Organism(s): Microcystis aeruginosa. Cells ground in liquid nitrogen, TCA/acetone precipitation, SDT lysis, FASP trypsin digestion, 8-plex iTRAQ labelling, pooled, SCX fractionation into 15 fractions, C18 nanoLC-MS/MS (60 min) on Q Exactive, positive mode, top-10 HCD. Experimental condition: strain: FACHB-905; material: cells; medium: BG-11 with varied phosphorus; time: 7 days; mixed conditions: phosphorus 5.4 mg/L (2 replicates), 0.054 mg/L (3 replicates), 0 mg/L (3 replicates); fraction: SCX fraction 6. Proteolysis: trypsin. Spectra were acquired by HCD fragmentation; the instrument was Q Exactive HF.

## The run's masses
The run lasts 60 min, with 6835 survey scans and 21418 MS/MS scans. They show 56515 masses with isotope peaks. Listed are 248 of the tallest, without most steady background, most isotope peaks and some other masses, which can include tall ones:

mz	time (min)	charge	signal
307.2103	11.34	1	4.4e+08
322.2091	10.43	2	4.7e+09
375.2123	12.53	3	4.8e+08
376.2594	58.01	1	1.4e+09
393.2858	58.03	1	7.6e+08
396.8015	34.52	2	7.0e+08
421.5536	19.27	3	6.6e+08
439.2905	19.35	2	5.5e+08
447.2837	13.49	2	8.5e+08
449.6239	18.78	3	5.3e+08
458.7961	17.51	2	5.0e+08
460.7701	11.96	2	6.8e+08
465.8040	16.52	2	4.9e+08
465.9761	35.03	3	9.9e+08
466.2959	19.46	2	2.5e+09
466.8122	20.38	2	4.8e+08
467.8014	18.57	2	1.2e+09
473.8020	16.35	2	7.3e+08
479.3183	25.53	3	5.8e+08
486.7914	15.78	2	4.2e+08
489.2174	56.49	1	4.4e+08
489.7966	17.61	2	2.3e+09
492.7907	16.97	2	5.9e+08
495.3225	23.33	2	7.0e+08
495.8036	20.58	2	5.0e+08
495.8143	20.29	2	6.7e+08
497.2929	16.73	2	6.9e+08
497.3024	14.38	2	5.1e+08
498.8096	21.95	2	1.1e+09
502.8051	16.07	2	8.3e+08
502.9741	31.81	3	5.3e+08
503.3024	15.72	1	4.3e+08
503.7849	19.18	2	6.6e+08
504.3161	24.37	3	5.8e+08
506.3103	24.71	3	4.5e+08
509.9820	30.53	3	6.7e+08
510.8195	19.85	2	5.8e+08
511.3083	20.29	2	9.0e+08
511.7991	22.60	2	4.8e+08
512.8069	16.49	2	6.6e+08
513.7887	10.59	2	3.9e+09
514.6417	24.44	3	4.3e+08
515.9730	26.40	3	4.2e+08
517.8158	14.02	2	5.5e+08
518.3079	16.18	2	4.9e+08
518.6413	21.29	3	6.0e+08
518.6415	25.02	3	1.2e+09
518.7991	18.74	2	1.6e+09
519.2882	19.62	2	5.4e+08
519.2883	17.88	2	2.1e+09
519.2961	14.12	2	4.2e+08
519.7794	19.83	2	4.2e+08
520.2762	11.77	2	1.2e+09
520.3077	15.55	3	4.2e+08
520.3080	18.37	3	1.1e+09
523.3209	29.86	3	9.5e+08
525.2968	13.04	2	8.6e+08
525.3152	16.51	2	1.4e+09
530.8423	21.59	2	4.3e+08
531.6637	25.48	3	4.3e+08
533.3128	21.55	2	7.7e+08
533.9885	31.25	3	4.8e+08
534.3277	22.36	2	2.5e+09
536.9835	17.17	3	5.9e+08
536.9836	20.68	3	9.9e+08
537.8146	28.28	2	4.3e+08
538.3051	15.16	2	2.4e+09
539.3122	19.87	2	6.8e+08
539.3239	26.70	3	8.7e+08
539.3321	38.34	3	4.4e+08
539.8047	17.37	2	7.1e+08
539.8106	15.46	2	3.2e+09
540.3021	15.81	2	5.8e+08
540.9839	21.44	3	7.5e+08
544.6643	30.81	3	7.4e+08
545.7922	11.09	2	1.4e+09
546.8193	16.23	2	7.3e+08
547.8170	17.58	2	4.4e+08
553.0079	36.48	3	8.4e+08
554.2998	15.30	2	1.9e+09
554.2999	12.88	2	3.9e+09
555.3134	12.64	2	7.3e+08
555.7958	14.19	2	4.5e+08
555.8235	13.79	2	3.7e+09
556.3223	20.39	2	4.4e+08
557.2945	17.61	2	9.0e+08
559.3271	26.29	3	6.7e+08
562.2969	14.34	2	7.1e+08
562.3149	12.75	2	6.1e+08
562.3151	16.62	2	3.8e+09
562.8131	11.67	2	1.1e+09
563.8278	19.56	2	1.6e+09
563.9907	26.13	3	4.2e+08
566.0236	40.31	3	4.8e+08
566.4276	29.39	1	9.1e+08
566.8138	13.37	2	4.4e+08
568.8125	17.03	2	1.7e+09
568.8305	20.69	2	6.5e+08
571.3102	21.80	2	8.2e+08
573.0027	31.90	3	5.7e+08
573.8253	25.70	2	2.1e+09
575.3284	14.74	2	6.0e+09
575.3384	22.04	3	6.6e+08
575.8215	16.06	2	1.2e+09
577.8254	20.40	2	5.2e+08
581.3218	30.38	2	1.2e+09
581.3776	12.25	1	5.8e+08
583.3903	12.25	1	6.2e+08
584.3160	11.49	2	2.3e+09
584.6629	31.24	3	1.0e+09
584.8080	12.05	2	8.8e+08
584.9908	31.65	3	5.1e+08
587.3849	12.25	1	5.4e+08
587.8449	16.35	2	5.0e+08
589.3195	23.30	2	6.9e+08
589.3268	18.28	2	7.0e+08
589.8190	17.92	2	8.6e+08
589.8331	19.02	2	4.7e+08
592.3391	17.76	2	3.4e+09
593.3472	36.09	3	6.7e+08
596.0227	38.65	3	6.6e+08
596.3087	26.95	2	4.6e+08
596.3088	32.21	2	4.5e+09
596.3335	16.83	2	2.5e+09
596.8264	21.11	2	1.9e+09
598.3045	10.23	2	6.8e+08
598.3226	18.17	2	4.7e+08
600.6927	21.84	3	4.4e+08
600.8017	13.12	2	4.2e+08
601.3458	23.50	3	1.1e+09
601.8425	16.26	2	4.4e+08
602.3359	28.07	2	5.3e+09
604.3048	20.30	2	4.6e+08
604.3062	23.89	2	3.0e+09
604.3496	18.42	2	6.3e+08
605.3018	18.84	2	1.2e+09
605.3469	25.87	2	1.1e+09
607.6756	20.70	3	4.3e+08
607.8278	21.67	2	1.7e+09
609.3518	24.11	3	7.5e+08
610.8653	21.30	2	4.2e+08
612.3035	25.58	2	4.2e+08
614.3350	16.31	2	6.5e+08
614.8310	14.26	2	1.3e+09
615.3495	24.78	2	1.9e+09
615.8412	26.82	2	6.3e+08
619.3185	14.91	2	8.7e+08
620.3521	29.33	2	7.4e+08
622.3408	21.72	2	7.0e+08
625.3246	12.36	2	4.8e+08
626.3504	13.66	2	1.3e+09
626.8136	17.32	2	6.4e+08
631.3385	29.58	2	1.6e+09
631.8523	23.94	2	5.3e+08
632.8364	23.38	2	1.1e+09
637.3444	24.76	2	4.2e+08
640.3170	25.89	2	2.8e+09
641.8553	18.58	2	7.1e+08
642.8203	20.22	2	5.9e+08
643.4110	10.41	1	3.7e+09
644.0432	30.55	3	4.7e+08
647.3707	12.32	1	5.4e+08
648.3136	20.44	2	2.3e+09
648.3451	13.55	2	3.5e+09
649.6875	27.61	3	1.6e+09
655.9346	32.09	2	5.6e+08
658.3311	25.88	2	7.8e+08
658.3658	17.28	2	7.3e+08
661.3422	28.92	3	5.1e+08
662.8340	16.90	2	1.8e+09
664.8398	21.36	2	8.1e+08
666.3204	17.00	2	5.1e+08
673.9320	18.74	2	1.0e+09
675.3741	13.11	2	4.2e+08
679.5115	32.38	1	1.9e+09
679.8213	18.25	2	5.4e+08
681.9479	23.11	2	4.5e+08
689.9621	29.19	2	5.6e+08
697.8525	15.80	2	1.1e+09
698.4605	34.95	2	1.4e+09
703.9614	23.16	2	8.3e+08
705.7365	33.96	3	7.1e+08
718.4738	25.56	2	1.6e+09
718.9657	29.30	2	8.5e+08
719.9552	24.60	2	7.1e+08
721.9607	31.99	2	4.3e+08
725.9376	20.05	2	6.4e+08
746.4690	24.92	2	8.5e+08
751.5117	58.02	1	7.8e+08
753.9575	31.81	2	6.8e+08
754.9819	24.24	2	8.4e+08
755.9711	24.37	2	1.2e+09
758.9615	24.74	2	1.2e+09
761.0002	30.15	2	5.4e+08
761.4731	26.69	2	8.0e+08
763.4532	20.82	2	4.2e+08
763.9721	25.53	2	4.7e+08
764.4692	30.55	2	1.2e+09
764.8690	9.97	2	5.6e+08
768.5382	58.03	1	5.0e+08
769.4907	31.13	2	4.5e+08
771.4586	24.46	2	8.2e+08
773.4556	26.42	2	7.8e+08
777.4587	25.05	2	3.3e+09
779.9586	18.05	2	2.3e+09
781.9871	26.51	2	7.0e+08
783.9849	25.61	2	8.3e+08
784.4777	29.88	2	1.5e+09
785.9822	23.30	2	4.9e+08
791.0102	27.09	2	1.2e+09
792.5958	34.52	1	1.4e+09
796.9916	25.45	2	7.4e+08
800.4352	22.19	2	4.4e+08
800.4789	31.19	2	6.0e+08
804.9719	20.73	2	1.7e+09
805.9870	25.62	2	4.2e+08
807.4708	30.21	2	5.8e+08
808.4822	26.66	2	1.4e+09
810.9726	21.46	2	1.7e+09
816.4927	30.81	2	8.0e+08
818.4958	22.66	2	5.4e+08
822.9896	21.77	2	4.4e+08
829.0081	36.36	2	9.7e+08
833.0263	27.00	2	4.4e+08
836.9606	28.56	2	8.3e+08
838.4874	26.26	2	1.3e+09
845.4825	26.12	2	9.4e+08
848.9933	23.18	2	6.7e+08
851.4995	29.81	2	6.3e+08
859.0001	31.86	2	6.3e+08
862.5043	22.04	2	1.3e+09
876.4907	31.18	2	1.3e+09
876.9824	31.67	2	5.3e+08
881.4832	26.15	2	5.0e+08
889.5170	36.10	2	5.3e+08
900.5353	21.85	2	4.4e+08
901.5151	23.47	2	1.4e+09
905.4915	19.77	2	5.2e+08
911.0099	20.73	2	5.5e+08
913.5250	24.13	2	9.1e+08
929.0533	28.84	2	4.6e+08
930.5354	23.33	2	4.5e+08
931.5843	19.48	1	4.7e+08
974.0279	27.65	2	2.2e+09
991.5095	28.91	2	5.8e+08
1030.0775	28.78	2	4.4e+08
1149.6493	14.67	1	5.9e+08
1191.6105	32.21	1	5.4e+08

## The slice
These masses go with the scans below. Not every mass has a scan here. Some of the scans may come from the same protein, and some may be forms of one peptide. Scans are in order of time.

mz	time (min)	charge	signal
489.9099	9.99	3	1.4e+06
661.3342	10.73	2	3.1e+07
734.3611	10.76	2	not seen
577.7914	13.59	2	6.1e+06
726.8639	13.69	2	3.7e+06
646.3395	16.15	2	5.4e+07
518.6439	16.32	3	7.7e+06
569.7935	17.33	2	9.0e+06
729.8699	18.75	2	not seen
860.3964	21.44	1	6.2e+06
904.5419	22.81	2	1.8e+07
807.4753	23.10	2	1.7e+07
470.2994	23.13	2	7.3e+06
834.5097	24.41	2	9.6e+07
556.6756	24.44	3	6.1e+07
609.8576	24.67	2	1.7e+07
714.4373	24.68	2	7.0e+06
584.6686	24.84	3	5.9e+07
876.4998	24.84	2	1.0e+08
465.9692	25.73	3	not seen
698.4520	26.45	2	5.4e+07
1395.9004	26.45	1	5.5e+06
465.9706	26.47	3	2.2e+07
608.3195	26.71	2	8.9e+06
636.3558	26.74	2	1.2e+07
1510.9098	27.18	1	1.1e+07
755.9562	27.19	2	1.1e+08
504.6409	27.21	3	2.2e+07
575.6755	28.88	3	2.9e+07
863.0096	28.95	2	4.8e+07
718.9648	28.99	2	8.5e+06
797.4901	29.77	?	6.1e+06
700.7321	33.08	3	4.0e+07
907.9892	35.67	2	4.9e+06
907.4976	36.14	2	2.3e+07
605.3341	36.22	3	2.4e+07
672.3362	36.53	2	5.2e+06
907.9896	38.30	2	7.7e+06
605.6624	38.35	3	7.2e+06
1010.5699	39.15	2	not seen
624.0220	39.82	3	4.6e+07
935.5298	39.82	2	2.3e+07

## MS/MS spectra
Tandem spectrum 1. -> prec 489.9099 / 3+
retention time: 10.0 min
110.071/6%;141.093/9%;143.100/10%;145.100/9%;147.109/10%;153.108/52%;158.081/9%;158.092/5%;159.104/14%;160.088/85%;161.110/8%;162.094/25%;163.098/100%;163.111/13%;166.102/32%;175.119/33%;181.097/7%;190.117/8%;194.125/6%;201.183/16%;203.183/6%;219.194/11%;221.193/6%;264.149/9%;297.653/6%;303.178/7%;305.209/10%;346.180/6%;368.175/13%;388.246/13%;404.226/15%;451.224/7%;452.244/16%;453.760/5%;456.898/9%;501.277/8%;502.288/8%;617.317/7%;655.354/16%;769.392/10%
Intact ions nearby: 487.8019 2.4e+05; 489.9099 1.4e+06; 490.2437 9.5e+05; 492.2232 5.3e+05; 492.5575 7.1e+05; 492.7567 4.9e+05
Peak assignments:
- y1 +R, 175.12
- y2 +Q, 303.18
- y3 +T, 404.23
- y4 +P, 501.28
- b1 +[iTRAQ8plex]-M[Oxidation], 452.24
- y1-NH3, 158.09
- y6-H2O, 655.35
- y7-H2O, 769.39
- b3-CH4SO, 617.32
What it could be:
1. [iTRAQ8plex]-M[Oxidation]NDNATPTQR (0.99)
From: Type II toxin-antitoxin system CcdA family antitoxin (MAE_39850, B0JQT8)

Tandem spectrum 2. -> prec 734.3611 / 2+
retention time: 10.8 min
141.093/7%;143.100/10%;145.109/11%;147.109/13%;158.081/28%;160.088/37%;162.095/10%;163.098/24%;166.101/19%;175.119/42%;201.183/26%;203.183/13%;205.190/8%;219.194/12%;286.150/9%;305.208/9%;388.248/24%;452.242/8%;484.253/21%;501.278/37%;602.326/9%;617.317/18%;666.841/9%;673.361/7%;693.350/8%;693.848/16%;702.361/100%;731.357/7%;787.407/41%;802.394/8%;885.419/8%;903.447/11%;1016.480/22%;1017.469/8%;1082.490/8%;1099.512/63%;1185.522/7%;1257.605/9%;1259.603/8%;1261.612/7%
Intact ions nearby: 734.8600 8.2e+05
Same neutral mass as scan 1, in a different charge state. Shared peaks include scan 1's b1, y1 and y4.
Peak assignments:
- y1 +R, 175.12
- y4 +PTQ, 501.28
- y5 +T, 602.33
- y6 +A, 673.36
- y7 +N, 787.41
- y9 +ND, 1016.48
- b1 +[iTRAQ8plex]-M[Oxidation], 452.24
- y2-NH3, 286.15
- y4-NH3, 484.25
- b3-CH4SO, 617.32
- b4-CH4SO, 731.36
- b5-CH4SO, 802.39
- b6-CH4SO, 903.45
- parent-CH4SO(2+), 702.36
What it could be:
1. [iTRAQ8plex]-M[Oxidation]NDNATPTQR (0.99)
From: Type II toxin-antitoxin system CcdA family antitoxin (MAE_39850, B0JQT8)

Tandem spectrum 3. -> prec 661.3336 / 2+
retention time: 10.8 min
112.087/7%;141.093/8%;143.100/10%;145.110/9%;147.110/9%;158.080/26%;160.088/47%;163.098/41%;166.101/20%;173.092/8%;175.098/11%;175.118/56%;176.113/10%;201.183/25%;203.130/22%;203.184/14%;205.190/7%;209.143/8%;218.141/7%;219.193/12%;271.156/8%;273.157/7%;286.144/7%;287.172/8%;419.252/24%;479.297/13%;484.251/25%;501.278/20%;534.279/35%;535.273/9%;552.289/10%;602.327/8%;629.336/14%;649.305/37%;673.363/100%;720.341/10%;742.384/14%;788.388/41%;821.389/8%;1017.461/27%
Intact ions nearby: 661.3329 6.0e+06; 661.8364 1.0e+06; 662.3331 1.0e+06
Against scan 2, this peptide measures about 146.05 Da lighter. Recurring here: scan 2's y1, y4, y5 and y6.
Peak assignments:
- y1 +R, 175.12
- y4 +PTQ, 501.28
- y5 +T, 602.33
- y6 +A, 673.36
- y7 +N[Deamidated], 788.39
- b1 +[iTRAQ8plex]-N, 419.25
- b2 +D, 534.28
- b3 +N[Deamidated], 649.31
- b4 +A, 720.34
- b5 +T, 821.39
- y4-NH3, 484.25
- internal AT, 173.09
- imm. R-NH3, 112.09
What it could be:
1. [iTRAQ8plex]-NDN[Deamidated]ATPTQR (0.99)
From: Type II toxin-antitoxin system CcdA family antitoxin (MAE_39850, B0JQT8)

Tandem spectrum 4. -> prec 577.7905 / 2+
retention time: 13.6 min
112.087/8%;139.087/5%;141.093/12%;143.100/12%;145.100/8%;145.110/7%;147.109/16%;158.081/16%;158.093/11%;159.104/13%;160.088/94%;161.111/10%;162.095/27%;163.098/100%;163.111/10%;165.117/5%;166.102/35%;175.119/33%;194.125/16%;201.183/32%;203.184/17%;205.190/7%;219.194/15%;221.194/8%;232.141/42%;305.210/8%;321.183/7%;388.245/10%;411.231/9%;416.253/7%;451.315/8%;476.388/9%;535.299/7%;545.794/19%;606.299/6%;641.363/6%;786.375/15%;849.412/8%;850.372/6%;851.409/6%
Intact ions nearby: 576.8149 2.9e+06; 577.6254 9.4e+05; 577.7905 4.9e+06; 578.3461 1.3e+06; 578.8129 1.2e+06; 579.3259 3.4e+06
Peak assignments:
- y1 +R, 175.12
- y2 +G, 232.14
- y1-NH3, 158.09
- parent-CH4SO(2+), 545.79
- imm. R-NH3, 112.09
What it could be:
1. [iTRAQ8plex]-M[Oxidation]LENDGR (0.90)
From: UDP-glucuronate decarboxylase (rfbB, B0JWF6)

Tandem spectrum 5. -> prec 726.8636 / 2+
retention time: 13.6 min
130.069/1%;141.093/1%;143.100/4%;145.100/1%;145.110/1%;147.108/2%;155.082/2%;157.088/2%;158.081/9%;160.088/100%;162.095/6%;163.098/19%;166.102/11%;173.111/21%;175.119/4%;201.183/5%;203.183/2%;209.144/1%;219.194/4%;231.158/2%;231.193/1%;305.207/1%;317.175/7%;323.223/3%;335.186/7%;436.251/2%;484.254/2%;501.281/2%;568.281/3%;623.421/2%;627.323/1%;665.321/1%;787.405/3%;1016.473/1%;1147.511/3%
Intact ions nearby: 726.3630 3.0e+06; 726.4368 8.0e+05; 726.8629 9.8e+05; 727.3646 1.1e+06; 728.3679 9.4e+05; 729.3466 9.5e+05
Peak assignments:
- y1 +R, 175.12
- y4 +PTQ, 501.28
- y7 +NAT, 787.41
- y9 +ND, 1016.47
- b1 +[iTRAQ8plex]-M, 436.25
- b3 +ND, 665.32
- y4-NH3, 484.25
What it could be:
1. [iTRAQ8plex]-MNDNATPTQR via the M+1 peak (0.65)
2. anything else (0.35)
From: Type II toxin-antitoxin system CcdA family antitoxin (MAE_39850, B0JQT8), if the peptide is right

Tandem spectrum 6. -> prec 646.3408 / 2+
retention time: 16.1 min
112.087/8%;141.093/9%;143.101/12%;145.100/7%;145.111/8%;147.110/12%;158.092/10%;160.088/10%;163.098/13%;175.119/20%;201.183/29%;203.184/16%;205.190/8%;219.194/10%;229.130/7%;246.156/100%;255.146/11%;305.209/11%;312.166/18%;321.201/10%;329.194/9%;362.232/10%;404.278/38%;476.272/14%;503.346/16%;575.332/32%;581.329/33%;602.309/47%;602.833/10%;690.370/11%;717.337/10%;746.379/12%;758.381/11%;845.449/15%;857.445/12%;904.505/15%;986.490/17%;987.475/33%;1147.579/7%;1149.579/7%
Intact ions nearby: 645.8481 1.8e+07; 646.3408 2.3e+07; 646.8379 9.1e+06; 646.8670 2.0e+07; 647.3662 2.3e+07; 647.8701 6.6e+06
Peak assignments:
- y1 +R, 175.12
- y3 +GP, 329.19
- y5 +C[Carbamidomethyl]I, 602.31
- y6 +N[Deamidated], 717.34
- b1 +[iTRAQ8plex]-G, 362.23
- b2 +N, 476.27
- b4 +VN[Deamidated], 690.37
- y1-NH3, 158.09
- y2-NH3, 255.15
- y3-NH3, 312.17
- imm. R-NH3, 112.09
What it could be:
1. [iTRAQ8plex]-GNVN[Deamidated]C[Carbamidomethyl]IGPR (0.99)
From: UDP-glucuronate decarboxylase (rfbB, B0JWF6)

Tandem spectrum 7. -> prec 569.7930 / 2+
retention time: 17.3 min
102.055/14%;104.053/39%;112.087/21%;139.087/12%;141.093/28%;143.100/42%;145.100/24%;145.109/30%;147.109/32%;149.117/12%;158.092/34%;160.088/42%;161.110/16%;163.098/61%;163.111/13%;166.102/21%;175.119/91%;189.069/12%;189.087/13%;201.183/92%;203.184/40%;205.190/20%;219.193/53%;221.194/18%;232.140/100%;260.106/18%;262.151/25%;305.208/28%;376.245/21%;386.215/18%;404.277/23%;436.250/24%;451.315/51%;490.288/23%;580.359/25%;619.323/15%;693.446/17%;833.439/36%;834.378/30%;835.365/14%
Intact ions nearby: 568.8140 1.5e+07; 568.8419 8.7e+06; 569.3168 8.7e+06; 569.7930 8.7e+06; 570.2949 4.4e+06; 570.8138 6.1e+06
Peak assignments:
- y1 +R, 175.12
- y2 +G, 232.14
- b1 +[iTRAQ8plex]-M, 436.25
- y1-NH3, 158.09
- imm. E, 102.06
- imm. M, 104.05
- imm. R-NH3, 112.09
What it could be:
1. [iTRAQ8plex]-MLENDGR (0.90)
From: UDP-glucuronate decarboxylase (rfbB, B0JWF6)

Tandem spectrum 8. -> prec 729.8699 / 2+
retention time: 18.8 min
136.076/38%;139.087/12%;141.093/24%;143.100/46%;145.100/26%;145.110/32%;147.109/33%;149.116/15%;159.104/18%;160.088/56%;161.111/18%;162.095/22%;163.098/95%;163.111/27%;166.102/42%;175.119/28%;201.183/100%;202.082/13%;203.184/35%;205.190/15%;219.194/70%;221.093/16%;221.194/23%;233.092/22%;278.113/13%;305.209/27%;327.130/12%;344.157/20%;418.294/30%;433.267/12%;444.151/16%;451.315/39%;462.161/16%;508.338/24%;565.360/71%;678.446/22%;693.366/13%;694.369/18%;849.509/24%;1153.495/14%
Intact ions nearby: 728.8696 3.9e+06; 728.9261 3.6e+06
Peak assignments:
- y1 +K[iTRAQ8plex], 451.32
- y2 +G, 508.34
- y3 +G, 565.36
- y4 +L, 678.45
- y6 +GN, 849.51
- b2 +YG, 221.09
- b3 +G, 278.11
- b5-NH3, 462.16
- internal GGS, 202.08
- imm. Y, 136.08
- cleaved tag, 305.21
What it could be:
1. YGGSNMGNLGGK[iTRAQ8plex] (0.99)
From: 1,4-alpha-glucan branching enzyme GlgB (glgB, B0JGF9)

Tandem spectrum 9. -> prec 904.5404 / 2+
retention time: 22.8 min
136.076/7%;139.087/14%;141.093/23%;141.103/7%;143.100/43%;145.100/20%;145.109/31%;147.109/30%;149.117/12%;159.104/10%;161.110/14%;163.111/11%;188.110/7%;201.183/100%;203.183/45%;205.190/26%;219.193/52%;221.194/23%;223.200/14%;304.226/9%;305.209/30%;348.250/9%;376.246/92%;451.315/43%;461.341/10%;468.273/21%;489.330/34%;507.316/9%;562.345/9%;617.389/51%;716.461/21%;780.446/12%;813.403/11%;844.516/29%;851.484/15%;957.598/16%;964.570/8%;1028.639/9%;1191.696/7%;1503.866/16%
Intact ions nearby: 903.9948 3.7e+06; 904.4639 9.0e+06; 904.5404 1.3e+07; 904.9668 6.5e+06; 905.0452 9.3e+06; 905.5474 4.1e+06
Peak assignments:
- y1 +K[iTRAQ8plex], 451.32
- y8, 1191.70
- b1 +[iTRAQ8plex]-A, 376.25
- b2 +L, 489.33
- b3 +Q, 617.39
- b4 +V, 716.46
- y2-NH3, 562.35
- a1, 348.25
- a2, 461.34
- cleaved tag, 305.21
What it could be:
1. [iTRAQ8plex]-ALQVVQ[Deamidated]IN[Deamidated]GQK[iTRAQ8plex] (0.50)
2. [iTRAQ8plex]-ALQVVQIN[Deamidated]GQ[Deamidated]K[iTRAQ8plex] (0.30)
3. [iTRAQ8plex]-ALQVVQIN[Deamidated]GQK[iTRAQ8plex] via the M+1 peak (0.10)
4. [iTRAQ8plex]-ALQVVQ[Deamidated]INGQ[Deamidated]K[iTRAQ8plex] (0.05)
From: Hydrophobic amino acid uptake ABC-transporter (MAE_24210, B0JH91)

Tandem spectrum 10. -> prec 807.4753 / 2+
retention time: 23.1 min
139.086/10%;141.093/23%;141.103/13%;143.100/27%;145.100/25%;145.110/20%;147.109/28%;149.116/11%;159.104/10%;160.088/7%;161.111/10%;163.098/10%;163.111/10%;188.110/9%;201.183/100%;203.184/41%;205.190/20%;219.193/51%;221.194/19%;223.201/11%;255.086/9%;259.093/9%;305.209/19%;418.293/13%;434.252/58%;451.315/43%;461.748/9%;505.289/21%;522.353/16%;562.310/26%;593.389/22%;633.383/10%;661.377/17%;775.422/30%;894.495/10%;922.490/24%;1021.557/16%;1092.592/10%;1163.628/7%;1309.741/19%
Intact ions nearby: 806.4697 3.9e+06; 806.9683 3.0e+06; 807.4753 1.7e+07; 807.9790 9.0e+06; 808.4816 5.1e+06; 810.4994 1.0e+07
Peak assignments:
- y1 +K[iTRAQ8plex], 451.32
- y2 +A, 522.35
- y3 +A, 593.39
- b1 +[iTRAQ8plex]-E, 434.25
- b2 +A, 505.29
- b3 +G, 562.31
- b4 +V, 661.38
- b5 +N, 775.42
- b6 +F, 922.49
- b7 +V, 1021.56
- b8 +A, 1092.59
- b9 +A, 1163.63
- a4, 633.38
- a6, 894.50
- cleaved tag, 305.21
What it could be:
1. [iTRAQ8plex]-EAGVNFVAAK[iTRAQ8plex] (0.99)
From: Trk system potassium uptake protein (trkA, B0JWK7)

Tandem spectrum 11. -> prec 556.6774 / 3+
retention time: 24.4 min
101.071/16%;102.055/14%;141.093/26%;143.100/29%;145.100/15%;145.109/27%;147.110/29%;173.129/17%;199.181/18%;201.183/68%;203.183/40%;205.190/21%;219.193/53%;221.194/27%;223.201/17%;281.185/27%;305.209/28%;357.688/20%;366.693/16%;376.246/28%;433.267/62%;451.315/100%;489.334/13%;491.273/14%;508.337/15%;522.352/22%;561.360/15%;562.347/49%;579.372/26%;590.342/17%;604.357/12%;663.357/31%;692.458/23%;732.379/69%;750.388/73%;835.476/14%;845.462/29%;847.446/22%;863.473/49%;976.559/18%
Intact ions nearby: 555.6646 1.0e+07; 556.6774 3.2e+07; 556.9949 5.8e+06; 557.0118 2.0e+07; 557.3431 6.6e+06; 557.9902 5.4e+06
Peak assignments:
- y1 +K[iTRAQ8plex], 451.32
- y2 +Q, 579.37
- y3 +L, 692.46
- b1 +[iTRAQ8plex]-Q, 433.27
- b3 +TE, 663.36
- b4 +S, 750.39
- b5 +I, 863.47
- b6 +L, 976.56
- y2-H2O, 561.36
- y2-NH3, 562.35
- b4-H2O, 732.38
- b5-H2O, 845.46
- a5, 835.48
- imm. Q, 101.07
- imm. E, 102.06
- cleaved tag, 305.21
What it could be:
1. [iTRAQ8plex]-QTESILLQK[iTRAQ8plex] (0.99)
From: Pyruvate kinase (MAE_55440, B0JGV0)

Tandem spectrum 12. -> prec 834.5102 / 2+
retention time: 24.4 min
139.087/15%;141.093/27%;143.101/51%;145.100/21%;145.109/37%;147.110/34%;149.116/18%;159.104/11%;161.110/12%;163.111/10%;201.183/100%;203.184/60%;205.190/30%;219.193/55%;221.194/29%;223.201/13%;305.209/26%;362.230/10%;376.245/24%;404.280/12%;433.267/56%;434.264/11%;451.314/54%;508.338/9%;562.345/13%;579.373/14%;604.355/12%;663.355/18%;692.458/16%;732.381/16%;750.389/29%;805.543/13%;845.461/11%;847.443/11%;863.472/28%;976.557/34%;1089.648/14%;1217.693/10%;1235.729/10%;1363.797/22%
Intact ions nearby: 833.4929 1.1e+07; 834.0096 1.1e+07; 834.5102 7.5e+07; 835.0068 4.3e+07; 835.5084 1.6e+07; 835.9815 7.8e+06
Same neutral mass as scan 11, in a different charge state and at about the same time. Shared peaks include scan 11's b1, b3, b4, b5, b6, y1, y2 and y3.
Peak assignments:
- y1 +K[iTRAQ8plex], 451.31
- y2 +Q, 579.37
- y3 +L, 692.46
- y4 +L, 805.54
- y8, 1235.73
- b1 +[iTRAQ8plex]-Q, 433.27
- b3 +TE, 663.36
- b4 +S, 750.39
- b5 +I, 863.47
- b6 +L, 976.56
- b7 +L, 1089.65
- b8 +Q, 1217.69
- y2-NH3, 562.35
- b4-H2O, 732.38
- b5-H2O, 845.46
- cleaved tag, 305.21
What it could be:
1. [iTRAQ8plex]-QTESILLQK[iTRAQ8plex] (0.99)
From: Pyruvate kinase (MAE_55440, B0JGV0)

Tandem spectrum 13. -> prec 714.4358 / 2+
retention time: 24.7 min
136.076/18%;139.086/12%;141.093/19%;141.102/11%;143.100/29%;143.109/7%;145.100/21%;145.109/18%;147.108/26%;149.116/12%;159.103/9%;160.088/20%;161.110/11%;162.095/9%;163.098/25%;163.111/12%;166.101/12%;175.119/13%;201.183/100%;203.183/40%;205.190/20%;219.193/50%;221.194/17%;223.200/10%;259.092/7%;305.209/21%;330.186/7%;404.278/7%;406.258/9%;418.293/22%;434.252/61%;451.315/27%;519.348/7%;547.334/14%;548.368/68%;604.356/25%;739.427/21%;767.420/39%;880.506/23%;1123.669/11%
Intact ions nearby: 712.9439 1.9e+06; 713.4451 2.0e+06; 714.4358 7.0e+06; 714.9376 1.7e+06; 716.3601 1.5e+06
Peak assignments:
- y1 +K[iTRAQ8plex], 451.32
- y2 +P, 548.37
- b1 +[iTRAQ8plex]-E, 434.25
- b2 +L, 547.33
- b3 +G, 604.36
- b4 +Y, 767.42
- b5 +L, 880.51
- a1, 406.26
- a4, 739.43
- imm. Y, 136.08
- cleaved tag, 305.21
What it could be:
1. [iTRAQ8plex]-ELGYLPK[iTRAQ8plex] (0.90)
From: NAD(P)H-quinone oxidoreductase subunit I (ndhI, B0JHQ4)

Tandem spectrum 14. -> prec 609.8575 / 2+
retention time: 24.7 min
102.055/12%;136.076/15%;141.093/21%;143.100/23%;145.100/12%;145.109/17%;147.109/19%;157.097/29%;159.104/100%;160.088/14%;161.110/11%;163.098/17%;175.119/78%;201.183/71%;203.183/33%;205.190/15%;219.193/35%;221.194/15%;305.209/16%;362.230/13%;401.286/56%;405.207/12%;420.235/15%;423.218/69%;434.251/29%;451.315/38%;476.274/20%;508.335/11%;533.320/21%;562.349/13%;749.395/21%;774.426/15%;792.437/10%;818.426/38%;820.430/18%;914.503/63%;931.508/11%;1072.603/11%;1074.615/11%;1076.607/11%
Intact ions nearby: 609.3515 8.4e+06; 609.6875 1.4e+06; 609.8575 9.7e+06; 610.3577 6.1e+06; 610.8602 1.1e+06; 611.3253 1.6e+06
Peak assignments:
- y1 +R, 175.12
- y3 +LI, 401.29
- b1 +[iTRAQ8plex]-G, 362.23
- b2 +N, 476.27
- b5 +LND, 818.43
- b6 +L, 931.51
- y7-H2O(2+), 420.24
- cleaved tag, 305.21
What it could be:
1. [iTRAQ8plex]-GNLNDLIR (0.95)
From: Chromosome partition protein Smc (MAE_45010, B0JTM0)

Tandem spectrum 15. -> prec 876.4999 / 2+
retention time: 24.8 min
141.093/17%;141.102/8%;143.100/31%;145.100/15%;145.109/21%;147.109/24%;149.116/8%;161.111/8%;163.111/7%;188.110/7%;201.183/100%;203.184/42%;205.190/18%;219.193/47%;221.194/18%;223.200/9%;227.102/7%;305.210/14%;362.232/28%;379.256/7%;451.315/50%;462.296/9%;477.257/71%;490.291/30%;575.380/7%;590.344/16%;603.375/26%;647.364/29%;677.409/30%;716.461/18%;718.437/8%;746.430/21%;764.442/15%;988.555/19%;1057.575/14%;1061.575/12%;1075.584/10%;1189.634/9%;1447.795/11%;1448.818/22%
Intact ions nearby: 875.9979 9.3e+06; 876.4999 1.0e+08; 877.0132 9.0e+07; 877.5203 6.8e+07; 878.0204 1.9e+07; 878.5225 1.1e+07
Peak assignments:
- y1 +K[iTRAQ8plex], 451.32
- y3 +PE, 677.41
- y4 +S, 764.44
- b1 +[iTRAQ8plex]-G, 362.23
- b2 +D, 477.26
- b3 +L, 590.34
- b4 +G, 647.36
- b5 +V, 746.43
- b7 +EL, 988.56
- b8 +S, 1075.58
- b8-H2O, 1057.58
- a5, 718.44
- cleaved tag, 305.21
What it could be:
1. [iTRAQ8plex]-GDLGVELSPEK[iTRAQ8plex] (0.99)
From: Pyruvate kinase (MAE_55440, B0JGV0)

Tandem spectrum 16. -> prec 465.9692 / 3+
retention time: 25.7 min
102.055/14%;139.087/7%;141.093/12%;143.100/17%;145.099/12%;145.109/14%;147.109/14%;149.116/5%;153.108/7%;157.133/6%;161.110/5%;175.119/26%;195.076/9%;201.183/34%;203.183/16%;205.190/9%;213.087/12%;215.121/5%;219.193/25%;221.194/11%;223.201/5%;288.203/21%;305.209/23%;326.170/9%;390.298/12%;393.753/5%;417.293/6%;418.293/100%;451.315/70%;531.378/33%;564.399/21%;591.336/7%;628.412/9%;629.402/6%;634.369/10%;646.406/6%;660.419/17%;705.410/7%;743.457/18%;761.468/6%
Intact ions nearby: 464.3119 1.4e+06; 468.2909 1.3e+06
Peak assignments:
- y1 +K[iTRAQ8plex], 451.32
- y2 +I, 564.40
- b1 +[iTRAQ8plex]-I, 418.29
- b2 +I, 531.38
- b3 +E, 660.42
- b4 +T, 761.47
- b4-H2O, 743.46
- a1, 390.30
- imm. E, 102.06
- cleaved tag, 305.21
What it could be:
1. [iTRAQ8plex]-IIETAIK[iTRAQ8plex] (0.99)
From: Type II toxin-antitoxin system CcdA family antitoxin (MAE_39850, B0JQT8)

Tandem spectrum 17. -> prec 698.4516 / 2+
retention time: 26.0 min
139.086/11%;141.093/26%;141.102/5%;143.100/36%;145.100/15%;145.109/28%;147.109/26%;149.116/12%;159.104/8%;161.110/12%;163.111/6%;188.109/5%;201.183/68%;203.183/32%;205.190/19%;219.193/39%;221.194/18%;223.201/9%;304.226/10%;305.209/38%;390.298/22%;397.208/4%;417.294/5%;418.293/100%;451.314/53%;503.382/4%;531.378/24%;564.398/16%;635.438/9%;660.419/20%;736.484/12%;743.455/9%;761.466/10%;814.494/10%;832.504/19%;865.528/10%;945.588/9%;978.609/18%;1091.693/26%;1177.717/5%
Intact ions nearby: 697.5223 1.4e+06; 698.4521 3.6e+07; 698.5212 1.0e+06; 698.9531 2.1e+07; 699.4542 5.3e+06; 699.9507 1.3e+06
Same neutral mass as scan 16, at another charge and at about the same time. Recurring here: scan 16's b1, b2, b3, b4, y1 and y2.
Peak assignments:
- y1 +K[iTRAQ8plex], 451.31
- y2 +I, 564.40
- y3 +A, 635.44
- y4 +T, 736.48
- y5 +E, 865.53
- y6 +I, 978.61
- b1 +[iTRAQ8plex]-I, 418.29
- b2 +I, 531.38
- b3 +E, 660.42
- b4 +T, 761.47
- b5 +A, 832.50
- b6 +I, 945.59
- b4-H2O, 743.46
- b5-H2O, 814.49
- a1, 390.30
- a2, 503.38
- cleaved tag, 305.21
What it could be:
1. [iTRAQ8plex]-IIETAIK[iTRAQ8plex] (0.99)
From: Type II toxin-antitoxin system CcdA family antitoxin (MAE_39850, B0JQT8)

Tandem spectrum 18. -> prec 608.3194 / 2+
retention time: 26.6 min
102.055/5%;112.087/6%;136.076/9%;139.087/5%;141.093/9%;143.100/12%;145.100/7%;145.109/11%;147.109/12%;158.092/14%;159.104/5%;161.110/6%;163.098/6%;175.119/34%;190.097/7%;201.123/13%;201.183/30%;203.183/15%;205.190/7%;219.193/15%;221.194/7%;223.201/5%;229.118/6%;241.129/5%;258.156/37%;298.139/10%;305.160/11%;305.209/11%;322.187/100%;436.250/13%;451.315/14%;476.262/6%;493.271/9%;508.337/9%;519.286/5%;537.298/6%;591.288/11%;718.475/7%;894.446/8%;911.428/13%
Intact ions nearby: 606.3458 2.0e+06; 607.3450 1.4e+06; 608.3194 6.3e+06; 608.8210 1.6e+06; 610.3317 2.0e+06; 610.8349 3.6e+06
Peak assignments:
- y1 +R, 175.12
- y2 +F, 322.19
- b1 +[iTRAQ8plex]-M, 436.25
- b2 +T, 537.30
- b5 +IED, 894.45
- y1-NH3, 158.09
- y2-NH3, 305.16
- b2-H2O, 519.29
- imm. E, 102.06
- imm. R-NH3, 112.09
- cleaved tag, 305.21
What it could be:
1. [iTRAQ8plex]-MTIEDFR (0.95)
From: UDP-glucuronate decarboxylase (rfbB, B0JWF6)

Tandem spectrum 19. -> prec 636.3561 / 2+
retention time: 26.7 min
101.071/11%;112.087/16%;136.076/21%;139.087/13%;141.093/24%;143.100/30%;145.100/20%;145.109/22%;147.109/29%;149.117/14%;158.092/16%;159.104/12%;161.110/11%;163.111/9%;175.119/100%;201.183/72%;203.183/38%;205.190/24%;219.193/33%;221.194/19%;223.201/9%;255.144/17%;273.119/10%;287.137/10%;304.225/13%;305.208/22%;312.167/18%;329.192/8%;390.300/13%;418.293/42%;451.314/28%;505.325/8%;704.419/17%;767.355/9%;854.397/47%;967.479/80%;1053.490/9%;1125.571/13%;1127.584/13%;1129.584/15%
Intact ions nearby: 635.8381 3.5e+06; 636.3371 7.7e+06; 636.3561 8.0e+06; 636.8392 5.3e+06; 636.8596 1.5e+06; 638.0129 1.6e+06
Peak assignments:
- y1 +R, 175.12
- y3 +GP, 329.19
- b1 +[iTRAQ8plex]-I, 418.29
- y1-NH3, 158.09
- y2-NH3, 255.14
- y3-NH3, 312.17
- a1, 390.30
- imm. R-NH3, 112.09
- imm. Y, 136.08
What it could be:
1. [iTRAQ8plex]-IFNTYGPR (0.90)
From: UDP-glucuronate decarboxylase (rfbB, B0JWF6)

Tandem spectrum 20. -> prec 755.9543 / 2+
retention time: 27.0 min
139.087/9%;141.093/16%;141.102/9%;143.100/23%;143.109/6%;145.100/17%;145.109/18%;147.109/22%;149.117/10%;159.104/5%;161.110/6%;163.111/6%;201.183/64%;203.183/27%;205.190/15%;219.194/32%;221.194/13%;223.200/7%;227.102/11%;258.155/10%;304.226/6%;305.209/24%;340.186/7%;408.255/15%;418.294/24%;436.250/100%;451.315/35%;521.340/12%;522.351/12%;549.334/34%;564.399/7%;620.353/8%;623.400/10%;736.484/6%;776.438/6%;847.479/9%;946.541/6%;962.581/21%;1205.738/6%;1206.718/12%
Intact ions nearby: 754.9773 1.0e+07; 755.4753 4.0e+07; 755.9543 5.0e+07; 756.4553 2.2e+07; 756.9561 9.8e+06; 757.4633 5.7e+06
Peak assignments:
- y1 +K[iTRAQ8plex], 451.32
- y2 +A, 522.35
- y3 +T, 623.40
- y4 +I, 736.48
- y6 +PE, 962.58
- b1 +[iTRAQ8plex]-M, 436.25
- b2 +I, 549.33
- a1, 408.26
- a2, 521.34
- internal IPE, 340.19
- cleaved tag, 305.21
What it could be:
1. [iTRAQ8plex]-MIPEITAK[iTRAQ8plex] (0.99)
From: Cyanate hydratase (cynS, B0JRV9)

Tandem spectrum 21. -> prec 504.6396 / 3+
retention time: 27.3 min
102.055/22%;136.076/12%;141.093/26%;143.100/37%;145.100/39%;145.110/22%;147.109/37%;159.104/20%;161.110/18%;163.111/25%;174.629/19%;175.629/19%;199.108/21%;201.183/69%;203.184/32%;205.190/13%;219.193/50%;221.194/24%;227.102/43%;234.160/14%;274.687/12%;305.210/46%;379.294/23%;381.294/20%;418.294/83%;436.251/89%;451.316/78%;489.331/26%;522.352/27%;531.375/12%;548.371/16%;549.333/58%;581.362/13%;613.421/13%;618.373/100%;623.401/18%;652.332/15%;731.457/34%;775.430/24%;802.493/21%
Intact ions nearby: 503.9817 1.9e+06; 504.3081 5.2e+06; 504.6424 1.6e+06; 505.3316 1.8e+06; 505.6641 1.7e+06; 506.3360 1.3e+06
Peak assignments:
- y1 +K[iTRAQ8plex], 451.32
- y2 +A, 522.35
- y3 +T, 623.40
- b1 +[iTRAQ8plex]-M, 436.25
- b2 +I, 549.33
- b4 +PE, 775.43
- imm. E, 102.06
- cleaved tag, 305.21
What it could be:
1. [iTRAQ8plex]-MIPEITAK[iTRAQ8plex] via the M+1 peak (0.99)
From: Cyanate hydratase (cynS, B0JRV9)

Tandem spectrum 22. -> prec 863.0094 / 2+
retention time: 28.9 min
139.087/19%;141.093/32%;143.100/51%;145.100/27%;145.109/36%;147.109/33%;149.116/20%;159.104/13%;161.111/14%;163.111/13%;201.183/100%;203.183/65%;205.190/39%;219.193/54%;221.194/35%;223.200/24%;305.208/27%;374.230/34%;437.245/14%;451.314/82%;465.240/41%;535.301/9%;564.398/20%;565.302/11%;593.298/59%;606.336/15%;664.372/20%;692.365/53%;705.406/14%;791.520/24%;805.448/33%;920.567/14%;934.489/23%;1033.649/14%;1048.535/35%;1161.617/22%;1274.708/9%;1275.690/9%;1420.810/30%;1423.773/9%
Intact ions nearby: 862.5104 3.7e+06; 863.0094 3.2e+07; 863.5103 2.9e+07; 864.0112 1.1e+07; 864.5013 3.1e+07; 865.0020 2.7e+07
Peak assignments:
- y1 +K[iTRAQ8plex], 451.31
- y2 +L, 564.40
- y5 +GGI, 791.52
- y6 +E, 920.57
- y7 +L, 1033.65
- b1 +[iTRAQ8plex]-C[Carbamidomethyl], 465.24
- b2 +Q, 593.30
- b3 +V, 692.37
- b4 +L, 805.45
- b5 +E, 934.49
- b7 +GG, 1048.54
- b8 +I, 1161.62
- b9 +L, 1274.71
- a1, 437.25
- a2, 565.30
- a3, 664.37
- cleaved tag, 305.21
What it could be:
1. [iTRAQ8plex]-C[Carbamidomethyl]QVLEGGILK[iTRAQ8plex] (0.99)
From: Pyruvate kinase (MAE_55440, B0JGV0)

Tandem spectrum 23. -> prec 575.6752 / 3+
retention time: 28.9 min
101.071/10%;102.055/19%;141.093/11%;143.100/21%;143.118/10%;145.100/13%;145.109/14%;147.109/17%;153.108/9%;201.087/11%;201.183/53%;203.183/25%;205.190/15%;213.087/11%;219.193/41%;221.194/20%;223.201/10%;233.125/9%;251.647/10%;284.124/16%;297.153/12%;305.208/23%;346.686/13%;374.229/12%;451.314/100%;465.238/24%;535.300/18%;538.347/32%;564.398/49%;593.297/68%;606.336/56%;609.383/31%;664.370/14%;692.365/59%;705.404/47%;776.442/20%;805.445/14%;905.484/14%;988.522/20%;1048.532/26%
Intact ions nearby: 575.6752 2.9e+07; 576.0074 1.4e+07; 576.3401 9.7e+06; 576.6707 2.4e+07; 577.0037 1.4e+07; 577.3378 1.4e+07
Same neutral mass as scan 22, in a different charge state and at about the same time. Shared peaks include scan 22's b1, b2, b3, b4, b7, y1 and y2.
Peak assignments:
- y1 +K[iTRAQ8plex], 451.31
- y2 +L, 564.40
- b1 +[iTRAQ8plex]-C[Carbamidomethyl], 465.24
- b2 +Q, 593.30
- b3 +V, 692.37
- b4 +L, 805.45
- b7 +EGG, 1048.53
- a3, 664.37
- imm. Q, 101.07
- imm. E, 102.06
- cleaved tag, 305.21
What it could be:
1. [iTRAQ8plex]-C[Carbamidomethyl]QVLEGGILK[iTRAQ8plex] (0.99)
From: Pyruvate kinase (MAE_55440, B0JGV0)

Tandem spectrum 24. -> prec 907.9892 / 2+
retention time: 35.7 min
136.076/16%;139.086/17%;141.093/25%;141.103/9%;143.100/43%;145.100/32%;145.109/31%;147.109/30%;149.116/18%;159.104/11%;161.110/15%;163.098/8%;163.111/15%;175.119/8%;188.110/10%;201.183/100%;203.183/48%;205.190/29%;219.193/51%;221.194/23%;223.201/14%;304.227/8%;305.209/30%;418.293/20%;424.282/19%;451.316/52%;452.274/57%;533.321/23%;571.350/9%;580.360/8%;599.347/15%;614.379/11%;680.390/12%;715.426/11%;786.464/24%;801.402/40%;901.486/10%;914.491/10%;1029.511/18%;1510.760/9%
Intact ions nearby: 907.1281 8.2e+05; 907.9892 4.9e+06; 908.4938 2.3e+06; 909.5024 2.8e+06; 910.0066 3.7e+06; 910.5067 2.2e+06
Peak assignments:
- y1 +K[iTRAQ8plex], 451.32
- y2 +Y, 614.38
- y3 +T, 715.43
- y4 +A, 786.46
- y5 +N[Deamidated], 901.49
- b1 +[iTRAQ8plex]-F, 452.27
- b2 +F, 599.35
- b4 +SD, 801.40
- b5 +L, 914.49
- b6 +N[Deamidated], 1029.51
- a1, 424.28
- a2, 571.35
- imm. Y, 136.08
- cleaved tag, 305.21
What it could be:
1. [iTRAQ8plex]-FFSDLN[Deamidated]ATYK[iTRAQ8plex] (0.99)
From: 1,4-alpha-glucan branching enzyme GlgB (glgB, B0JGF9)

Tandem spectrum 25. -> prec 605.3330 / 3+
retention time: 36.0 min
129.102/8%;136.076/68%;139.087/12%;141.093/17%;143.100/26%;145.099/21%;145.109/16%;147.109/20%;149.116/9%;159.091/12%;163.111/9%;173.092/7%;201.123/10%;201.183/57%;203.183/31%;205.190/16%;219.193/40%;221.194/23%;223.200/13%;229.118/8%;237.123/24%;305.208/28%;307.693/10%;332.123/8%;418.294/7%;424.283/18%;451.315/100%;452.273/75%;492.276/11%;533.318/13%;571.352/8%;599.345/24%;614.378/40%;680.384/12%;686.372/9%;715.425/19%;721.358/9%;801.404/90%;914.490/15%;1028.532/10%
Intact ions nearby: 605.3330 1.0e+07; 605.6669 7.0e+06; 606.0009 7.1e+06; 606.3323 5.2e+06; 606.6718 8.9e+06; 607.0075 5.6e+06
Compared with scan 24, this peptide measures about 0.99 Da lighter. Shared peaks include that scan's b1, b2, b4, b5, y1, y2 and y3. Shifted by that mass: scan 24's b6 to 1028.53.
Peak assignments:
- y1 +K[iTRAQ8plex], 451.32
- y2 +Y, 614.38
- y2(2+), 307.69
- y3 +T, 715.43
- b1 +[iTRAQ8plex]-F, 452.27
- b2 +F, 599.35
- b3 +S, 686.37
- b4 +D, 801.40
- b5 +L, 914.49
- b6 +N, 1028.53
- a1, 424.28
- a2, 571.35
- internal AT, 173.09
- internal DL-CO, 201.12
- internal DL, 229.12
- imm. Y, 136.08
What it could be:
1. [iTRAQ8plex]-FFSDLNATYK[iTRAQ8plex] (0.99)
From: 1,4-alpha-glucan branching enzyme GlgB (glgB, B0JGF9)

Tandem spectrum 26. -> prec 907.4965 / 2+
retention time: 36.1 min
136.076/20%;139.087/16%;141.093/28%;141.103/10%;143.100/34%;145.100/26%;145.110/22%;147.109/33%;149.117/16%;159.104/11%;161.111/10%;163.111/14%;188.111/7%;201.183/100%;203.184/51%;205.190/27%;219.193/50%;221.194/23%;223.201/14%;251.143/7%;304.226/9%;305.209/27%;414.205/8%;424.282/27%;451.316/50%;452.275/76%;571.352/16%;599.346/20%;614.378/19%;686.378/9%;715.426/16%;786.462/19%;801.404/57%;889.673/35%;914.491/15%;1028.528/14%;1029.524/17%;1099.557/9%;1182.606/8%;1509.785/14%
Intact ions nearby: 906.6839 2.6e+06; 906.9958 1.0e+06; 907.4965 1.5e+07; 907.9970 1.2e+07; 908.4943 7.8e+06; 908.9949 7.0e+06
The same neutral mass as scan 25, at another charge and at about the same time. The peaks in common include that scan's b2, b3, b4, b5, b6, y1, y2 and y3.
Peak assignments:
- y1 +K[iTRAQ8plex], 451.32
- y2 +Y, 614.38
- y3 +T, 715.43
- y4 +A, 786.46
- b1 +[iTRAQ8plex]-F, 452.28
- b2 +F, 599.35
- b3 +S, 686.38
- b4 +D, 801.40
- b5 +L, 914.49
- b6 +N, 1028.53
- b7 +A, 1099.56
- b8-H2O, 1182.61
- a1, 424.28
- a2, 571.35
- imm. Y, 136.08
- cleaved tag, 305.21
- b6 13C, 1029.52
What it could be:
1. [iTRAQ8plex]-FFSDLNATYK[iTRAQ8plex] (0.99)
From: 1,4-alpha-glucan branching enzyme GlgB (glgB, B0JGF9)

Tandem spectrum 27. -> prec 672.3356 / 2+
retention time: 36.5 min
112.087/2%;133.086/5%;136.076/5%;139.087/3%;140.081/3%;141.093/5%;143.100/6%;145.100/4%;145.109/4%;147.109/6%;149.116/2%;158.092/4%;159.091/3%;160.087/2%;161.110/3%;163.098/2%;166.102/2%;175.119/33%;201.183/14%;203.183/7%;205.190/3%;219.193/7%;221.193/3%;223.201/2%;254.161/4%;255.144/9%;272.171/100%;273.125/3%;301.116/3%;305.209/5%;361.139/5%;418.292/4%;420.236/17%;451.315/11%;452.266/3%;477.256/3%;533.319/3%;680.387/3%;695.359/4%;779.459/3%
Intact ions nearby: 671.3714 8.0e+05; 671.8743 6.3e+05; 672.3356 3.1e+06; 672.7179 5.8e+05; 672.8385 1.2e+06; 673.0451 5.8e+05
Peak assignments:
- y1 +R, 175.12
- y2 +P, 272.17
- b1 +[iTRAQ8plex]-N[Deamidated], 420.24
- b2 +G, 477.26
- y1-NH3, 158.09
- y2-H2O, 254.16
- y2-NH3, 255.14
- imm. R-NH3, 112.09
- imm. W, 159.09
What it could be:
1. [iTRAQ8plex]-N[Deamidated]GWFFDPR (0.98)
From: NYN domain-containing protein (MAE_59010, B0JJ15)

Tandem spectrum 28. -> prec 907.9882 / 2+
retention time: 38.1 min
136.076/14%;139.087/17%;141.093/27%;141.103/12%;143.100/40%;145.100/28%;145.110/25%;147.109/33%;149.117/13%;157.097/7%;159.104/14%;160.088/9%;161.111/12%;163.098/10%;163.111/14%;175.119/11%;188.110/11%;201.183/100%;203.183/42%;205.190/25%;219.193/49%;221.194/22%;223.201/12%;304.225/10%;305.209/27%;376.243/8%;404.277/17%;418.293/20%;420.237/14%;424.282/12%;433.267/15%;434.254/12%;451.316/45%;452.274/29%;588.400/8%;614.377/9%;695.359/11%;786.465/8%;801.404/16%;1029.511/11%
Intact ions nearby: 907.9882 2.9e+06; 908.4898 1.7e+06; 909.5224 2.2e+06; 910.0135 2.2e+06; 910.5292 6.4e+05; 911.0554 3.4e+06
Same precursor as scan 24, but 2 min later. Shared peaks include that scan's b1, b4, b6, y1, y2 and y4.
Peak assignments:
- y1 +K[iTRAQ8plex], 451.32
- y2 +Y, 614.38
- y4 +AT, 786.47
- b1 +[iTRAQ8plex]-F, 452.27
- b4 +FSD, 801.40
- b6 +LN[Deamidated], 1029.51
- a1, 424.28
- imm. Y, 136.08
- cleaved tag, 305.21
What it could be:
1. [iTRAQ8plex]-FFSDLN[Deamidated]ATYK[iTRAQ8plex] (0.95)
From: 1,4-alpha-glucan branching enzyme GlgB (glgB, B0JGF9)

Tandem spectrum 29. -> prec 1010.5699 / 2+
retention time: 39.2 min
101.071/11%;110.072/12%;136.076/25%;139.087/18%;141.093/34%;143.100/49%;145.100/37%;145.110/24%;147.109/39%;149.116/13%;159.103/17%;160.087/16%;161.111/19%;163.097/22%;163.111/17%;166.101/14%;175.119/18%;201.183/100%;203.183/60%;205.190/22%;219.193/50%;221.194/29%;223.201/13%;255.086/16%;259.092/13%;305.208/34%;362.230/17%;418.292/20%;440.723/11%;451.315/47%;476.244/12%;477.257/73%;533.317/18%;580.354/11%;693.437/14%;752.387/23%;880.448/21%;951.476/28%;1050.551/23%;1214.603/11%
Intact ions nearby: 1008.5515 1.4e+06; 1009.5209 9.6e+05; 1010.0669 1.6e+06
Peak assignments:
- y1 +K[iTRAQ8plex], 451.32
- y2 +E, 580.35
- y3 +L, 693.44
- b1 +[iTRAQ8plex]-G, 362.23
- b2 +D, 477.26
- b4 +FQ, 752.39
- b5 +Q, 880.45
- b6 +A, 951.48
- b7 +V, 1050.55
- imm. Q, 101.07
- imm. Y, 136.08
- cleaved tag, 305.21
What it could be:
1. [iTRAQ8plex]-GDFQQAVYLLEK[iTRAQ8plex] via the M+1 peak (0.99)
From: Hydrophobic amino acid uptake ABC-transporter (MAE_24210, B0JH91)

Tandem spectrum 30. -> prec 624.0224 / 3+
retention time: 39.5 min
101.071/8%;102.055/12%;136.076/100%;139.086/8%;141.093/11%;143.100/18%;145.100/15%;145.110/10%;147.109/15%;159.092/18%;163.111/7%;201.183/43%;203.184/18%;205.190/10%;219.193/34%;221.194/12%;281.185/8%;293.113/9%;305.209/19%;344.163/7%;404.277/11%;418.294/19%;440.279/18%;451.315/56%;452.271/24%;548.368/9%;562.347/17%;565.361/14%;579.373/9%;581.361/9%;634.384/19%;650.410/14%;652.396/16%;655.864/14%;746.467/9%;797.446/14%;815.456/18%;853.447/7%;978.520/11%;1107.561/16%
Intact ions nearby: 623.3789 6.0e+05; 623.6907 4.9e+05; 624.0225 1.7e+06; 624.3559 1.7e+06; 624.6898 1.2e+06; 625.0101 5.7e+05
Peak assignments:
- y1 +K[iTRAQ8plex], 451.32
- y2 +Q, 579.37
- y3 +A, 650.41
- b2 +[iTRAQ8plex]-FL, 565.36
- b3 +S, 652.40
- b4 +Y, 815.46
- b5 +Y, 978.52
- b6 +E, 1107.56
- y2-NH3, 562.35
- y4-NH3, 746.47
- b3-H2O, 634.38
- b4-H2O, 797.45
- internal YE, 293.11
- imm. Q, 101.07
- imm. E, 102.06
- imm. Y, 136.08
- cleaved tag, 305.21
What it could be:
1. [iTRAQ8plex]-FLSYYELAQK[iTRAQ8plex] (0.99)
From: 1,4-alpha-glucan branching enzyme GlgB (glgB, B0JGF9)

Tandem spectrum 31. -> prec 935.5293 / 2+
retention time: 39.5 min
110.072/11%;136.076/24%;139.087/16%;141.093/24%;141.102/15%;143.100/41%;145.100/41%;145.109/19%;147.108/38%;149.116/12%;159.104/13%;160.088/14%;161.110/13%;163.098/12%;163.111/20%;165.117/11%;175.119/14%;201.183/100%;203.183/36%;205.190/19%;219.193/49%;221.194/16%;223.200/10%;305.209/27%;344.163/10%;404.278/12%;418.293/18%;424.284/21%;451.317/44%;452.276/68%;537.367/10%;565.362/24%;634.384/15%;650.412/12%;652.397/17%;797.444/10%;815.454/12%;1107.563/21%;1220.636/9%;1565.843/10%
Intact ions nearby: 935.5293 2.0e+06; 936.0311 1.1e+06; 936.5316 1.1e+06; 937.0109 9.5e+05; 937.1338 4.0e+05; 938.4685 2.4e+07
Same neutral mass as scan 30, in a different charge state and at about the same time. The peaks in common include scan 30's b2, b3, b4, b6, y1 and y3.
Peak assignments:
- y1 +K[iTRAQ8plex], 451.32
- y3 +AQ, 650.41
- b1 +[iTRAQ8plex]-F, 452.28
- b2 +L, 565.36
- b3 +S, 652.40
- b4 +Y, 815.45
- b6 +YE, 1107.56
- b7 +L, 1220.64
- b3-H2O, 634.38
- b4-H2O, 797.44
- a1, 424.28
- a2, 537.37
- imm. Y, 136.08
- cleaved tag, 305.21
What it could be:
1. [iTRAQ8plex]-FLSYYELAQK[iTRAQ8plex] (0.99)
From: 1,4-alpha-glucan branching enzyme GlgB (glgB, B0JGF9)

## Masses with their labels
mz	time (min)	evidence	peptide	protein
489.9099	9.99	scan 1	[iTRAQ8plex]-M[Oxidation]NDNATPTQR	Type II toxin-antitoxin system CcdA family antitoxin (B0JQT8)
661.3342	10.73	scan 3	[iTRAQ8plex]-NDN[Deamidated]ATPTQR	Type II toxin-antitoxin system CcdA family antitoxin (B0JQT8)
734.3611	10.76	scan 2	[iTRAQ8plex]-M[Oxidation]NDNATPTQR	Type II toxin-antitoxin system CcdA family antitoxin (B0JQT8)
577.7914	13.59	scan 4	[iTRAQ8plex]-M[Oxidation]LENDGR	rfbB
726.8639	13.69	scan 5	[iTRAQ8plex]-MNDNATPTQR via the M+1 peak (uncertain)	Type II toxin-antitoxin system CcdA family antitoxin (B0JQT8), if the peptide is right
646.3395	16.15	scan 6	[iTRAQ8plex]-GNVN[Deamidated]C[Carbamidomethyl]IGPR	rfbB
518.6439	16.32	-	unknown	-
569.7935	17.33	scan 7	[iTRAQ8plex]-MLENDGR	rfbB
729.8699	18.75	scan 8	YGGSNMGNLGGK[iTRAQ8plex]	glgB
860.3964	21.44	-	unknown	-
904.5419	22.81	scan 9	[iTRAQ8plex]-ALQVVQ[Deamidated]IN[Deamidated]GQK[iTRAQ8plex] (modification uncertain)	Hydrophobic amino acid uptake ABC-transporter (B0JH91)
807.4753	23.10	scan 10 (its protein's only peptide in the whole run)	[iTRAQ8plex]-EAGVNFVAAK[iTRAQ8plex]	trkA (rests on one peptide)
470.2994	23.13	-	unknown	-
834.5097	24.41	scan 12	[iTRAQ8plex]-QTESILLQK[iTRAQ8plex]	Pyruvate kinase (B0JGV0)
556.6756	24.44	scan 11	[iTRAQ8plex]-QTESILLQK[iTRAQ8plex]	Pyruvate kinase (B0JGV0)
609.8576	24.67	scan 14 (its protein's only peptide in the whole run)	[iTRAQ8plex]-GNLNDLIR	Chromosome partition protein Smc (B0JTM0) (rests on one peptide)
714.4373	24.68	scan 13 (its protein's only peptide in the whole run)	[iTRAQ8plex]-ELGYLPK[iTRAQ8plex]	ndhI (rests on one peptide)
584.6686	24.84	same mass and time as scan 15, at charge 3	[iTRAQ8plex]-GDLGVELSPEK[iTRAQ8plex]	Pyruvate kinase (B0JGV0)
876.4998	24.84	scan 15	[iTRAQ8plex]-GDLGVELSPEK[iTRAQ8plex]	Pyruvate kinase (B0JGV0)
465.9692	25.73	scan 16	[iTRAQ8plex]-IIETAIK[iTRAQ8plex]	Type II toxin-antitoxin system CcdA family antitoxin (B0JQT8)
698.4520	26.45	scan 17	[iTRAQ8plex]-IIETAIK[iTRAQ8plex]	Type II toxin-antitoxin system CcdA family antitoxin (B0JQT8)
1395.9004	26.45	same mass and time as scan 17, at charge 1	[iTRAQ8plex]-IIETAIK[iTRAQ8plex]	Type II toxin-antitoxin system CcdA family antitoxin (B0JQT8)
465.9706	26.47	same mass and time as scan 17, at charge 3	[iTRAQ8plex]-IIETAIK[iTRAQ8plex]	Type II toxin-antitoxin system CcdA family antitoxin (B0JQT8)
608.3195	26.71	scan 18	[iTRAQ8plex]-MTIEDFR	rfbB
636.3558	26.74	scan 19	[iTRAQ8plex]-IFNTYGPR	rfbB
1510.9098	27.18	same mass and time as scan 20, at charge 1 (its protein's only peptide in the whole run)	[iTRAQ8plex]-MIPEITAK[iTRAQ8plex]	cynS (rests on one peptide)
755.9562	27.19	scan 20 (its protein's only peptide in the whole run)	[iTRAQ8plex]-MIPEITAK[iTRAQ8plex]	cynS (rests on one peptide)
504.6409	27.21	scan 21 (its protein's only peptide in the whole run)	[iTRAQ8plex]-MIPEITAK[iTRAQ8plex] via the M+1 peak	cynS (rests on one peptide)
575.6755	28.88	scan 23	[iTRAQ8plex]-C[Carbamidomethyl]QVLEGGILK[iTRAQ8plex]	Pyruvate kinase (B0JGV0)
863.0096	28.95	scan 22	[iTRAQ8plex]-C[Carbamidomethyl]QVLEGGILK[iTRAQ8plex]	Pyruvate kinase (B0JGV0)
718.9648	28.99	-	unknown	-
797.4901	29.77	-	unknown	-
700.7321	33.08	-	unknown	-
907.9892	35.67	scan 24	[iTRAQ8plex]-FFSDLN[Deamidated]ATYK[iTRAQ8plex]	glgB
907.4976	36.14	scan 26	[iTRAQ8plex]-FFSDLNATYK[iTRAQ8plex]	glgB
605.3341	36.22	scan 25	[iTRAQ8plex]-FFSDLNATYK[iTRAQ8plex]	glgB
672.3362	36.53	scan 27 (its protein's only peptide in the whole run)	[iTRAQ8plex]-N[Deamidated]GWFFDPR	NYN domain-containing protein (B0JJ15) (rests on one peptide)
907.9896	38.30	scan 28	[iTRAQ8plex]-FFSDLN[Deamidated]ATYK[iTRAQ8plex]	glgB
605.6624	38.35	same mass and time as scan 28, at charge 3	[iTRAQ8plex]-FFSDLN[Deamidated]ATYK[iTRAQ8plex]	glgB
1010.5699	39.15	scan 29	[iTRAQ8plex]-GDFQQAVYLLEK[iTRAQ8plex] via the M+1 peak	Hydrophobic amino acid uptake ABC-transporter (B0JH91)
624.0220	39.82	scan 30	[iTRAQ8plex]-FLSYYELAQK[iTRAQ8plex]	glgB
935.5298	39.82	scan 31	[iTRAQ8plex]-FLSYYELAQK[iTRAQ8plex]	glgB

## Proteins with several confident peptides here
- Scans 1, 2, 3, 16 and 17: 3 peptides of Type II toxin-antitoxin system CcdA family antitoxin (MAE_39850, B0JQT8). These scans cover residues 1-10 and 39-45 of its 76 residues. Scan 5 may belong here too.
- Scans 4, 6, 7, 18 and 19: 4 peptides of UDP-glucuronate decarboxylase (rfbB, B0JWF6). These scans cover residues 132-140, 170-184 and 298-304 of its 308 residues.
- Scans 8, 24, 25, 26, 28, 30 and 31: 3 peptides of 1,4-alpha-glucan branching enzyme GlgB (glgB, B0JGF9). These scans cover residues 290-299, 628-637 and 713-724 of its 759 residues.
- Scans 9 and 29: 2 peptides of Hydrophobic amino acid uptake ABC-transporter (MAE_24210, B0JH91). These scans cover residues 86-97 and 329-339 of its 471 residues.
- Scans 11, 12, 15, 22 and 23: 3 peptides of Pyruvate kinase (MAE_55440, B0JGV0). These scans cover residues 147-156, 248-258 and 433-441 of its 473 residues.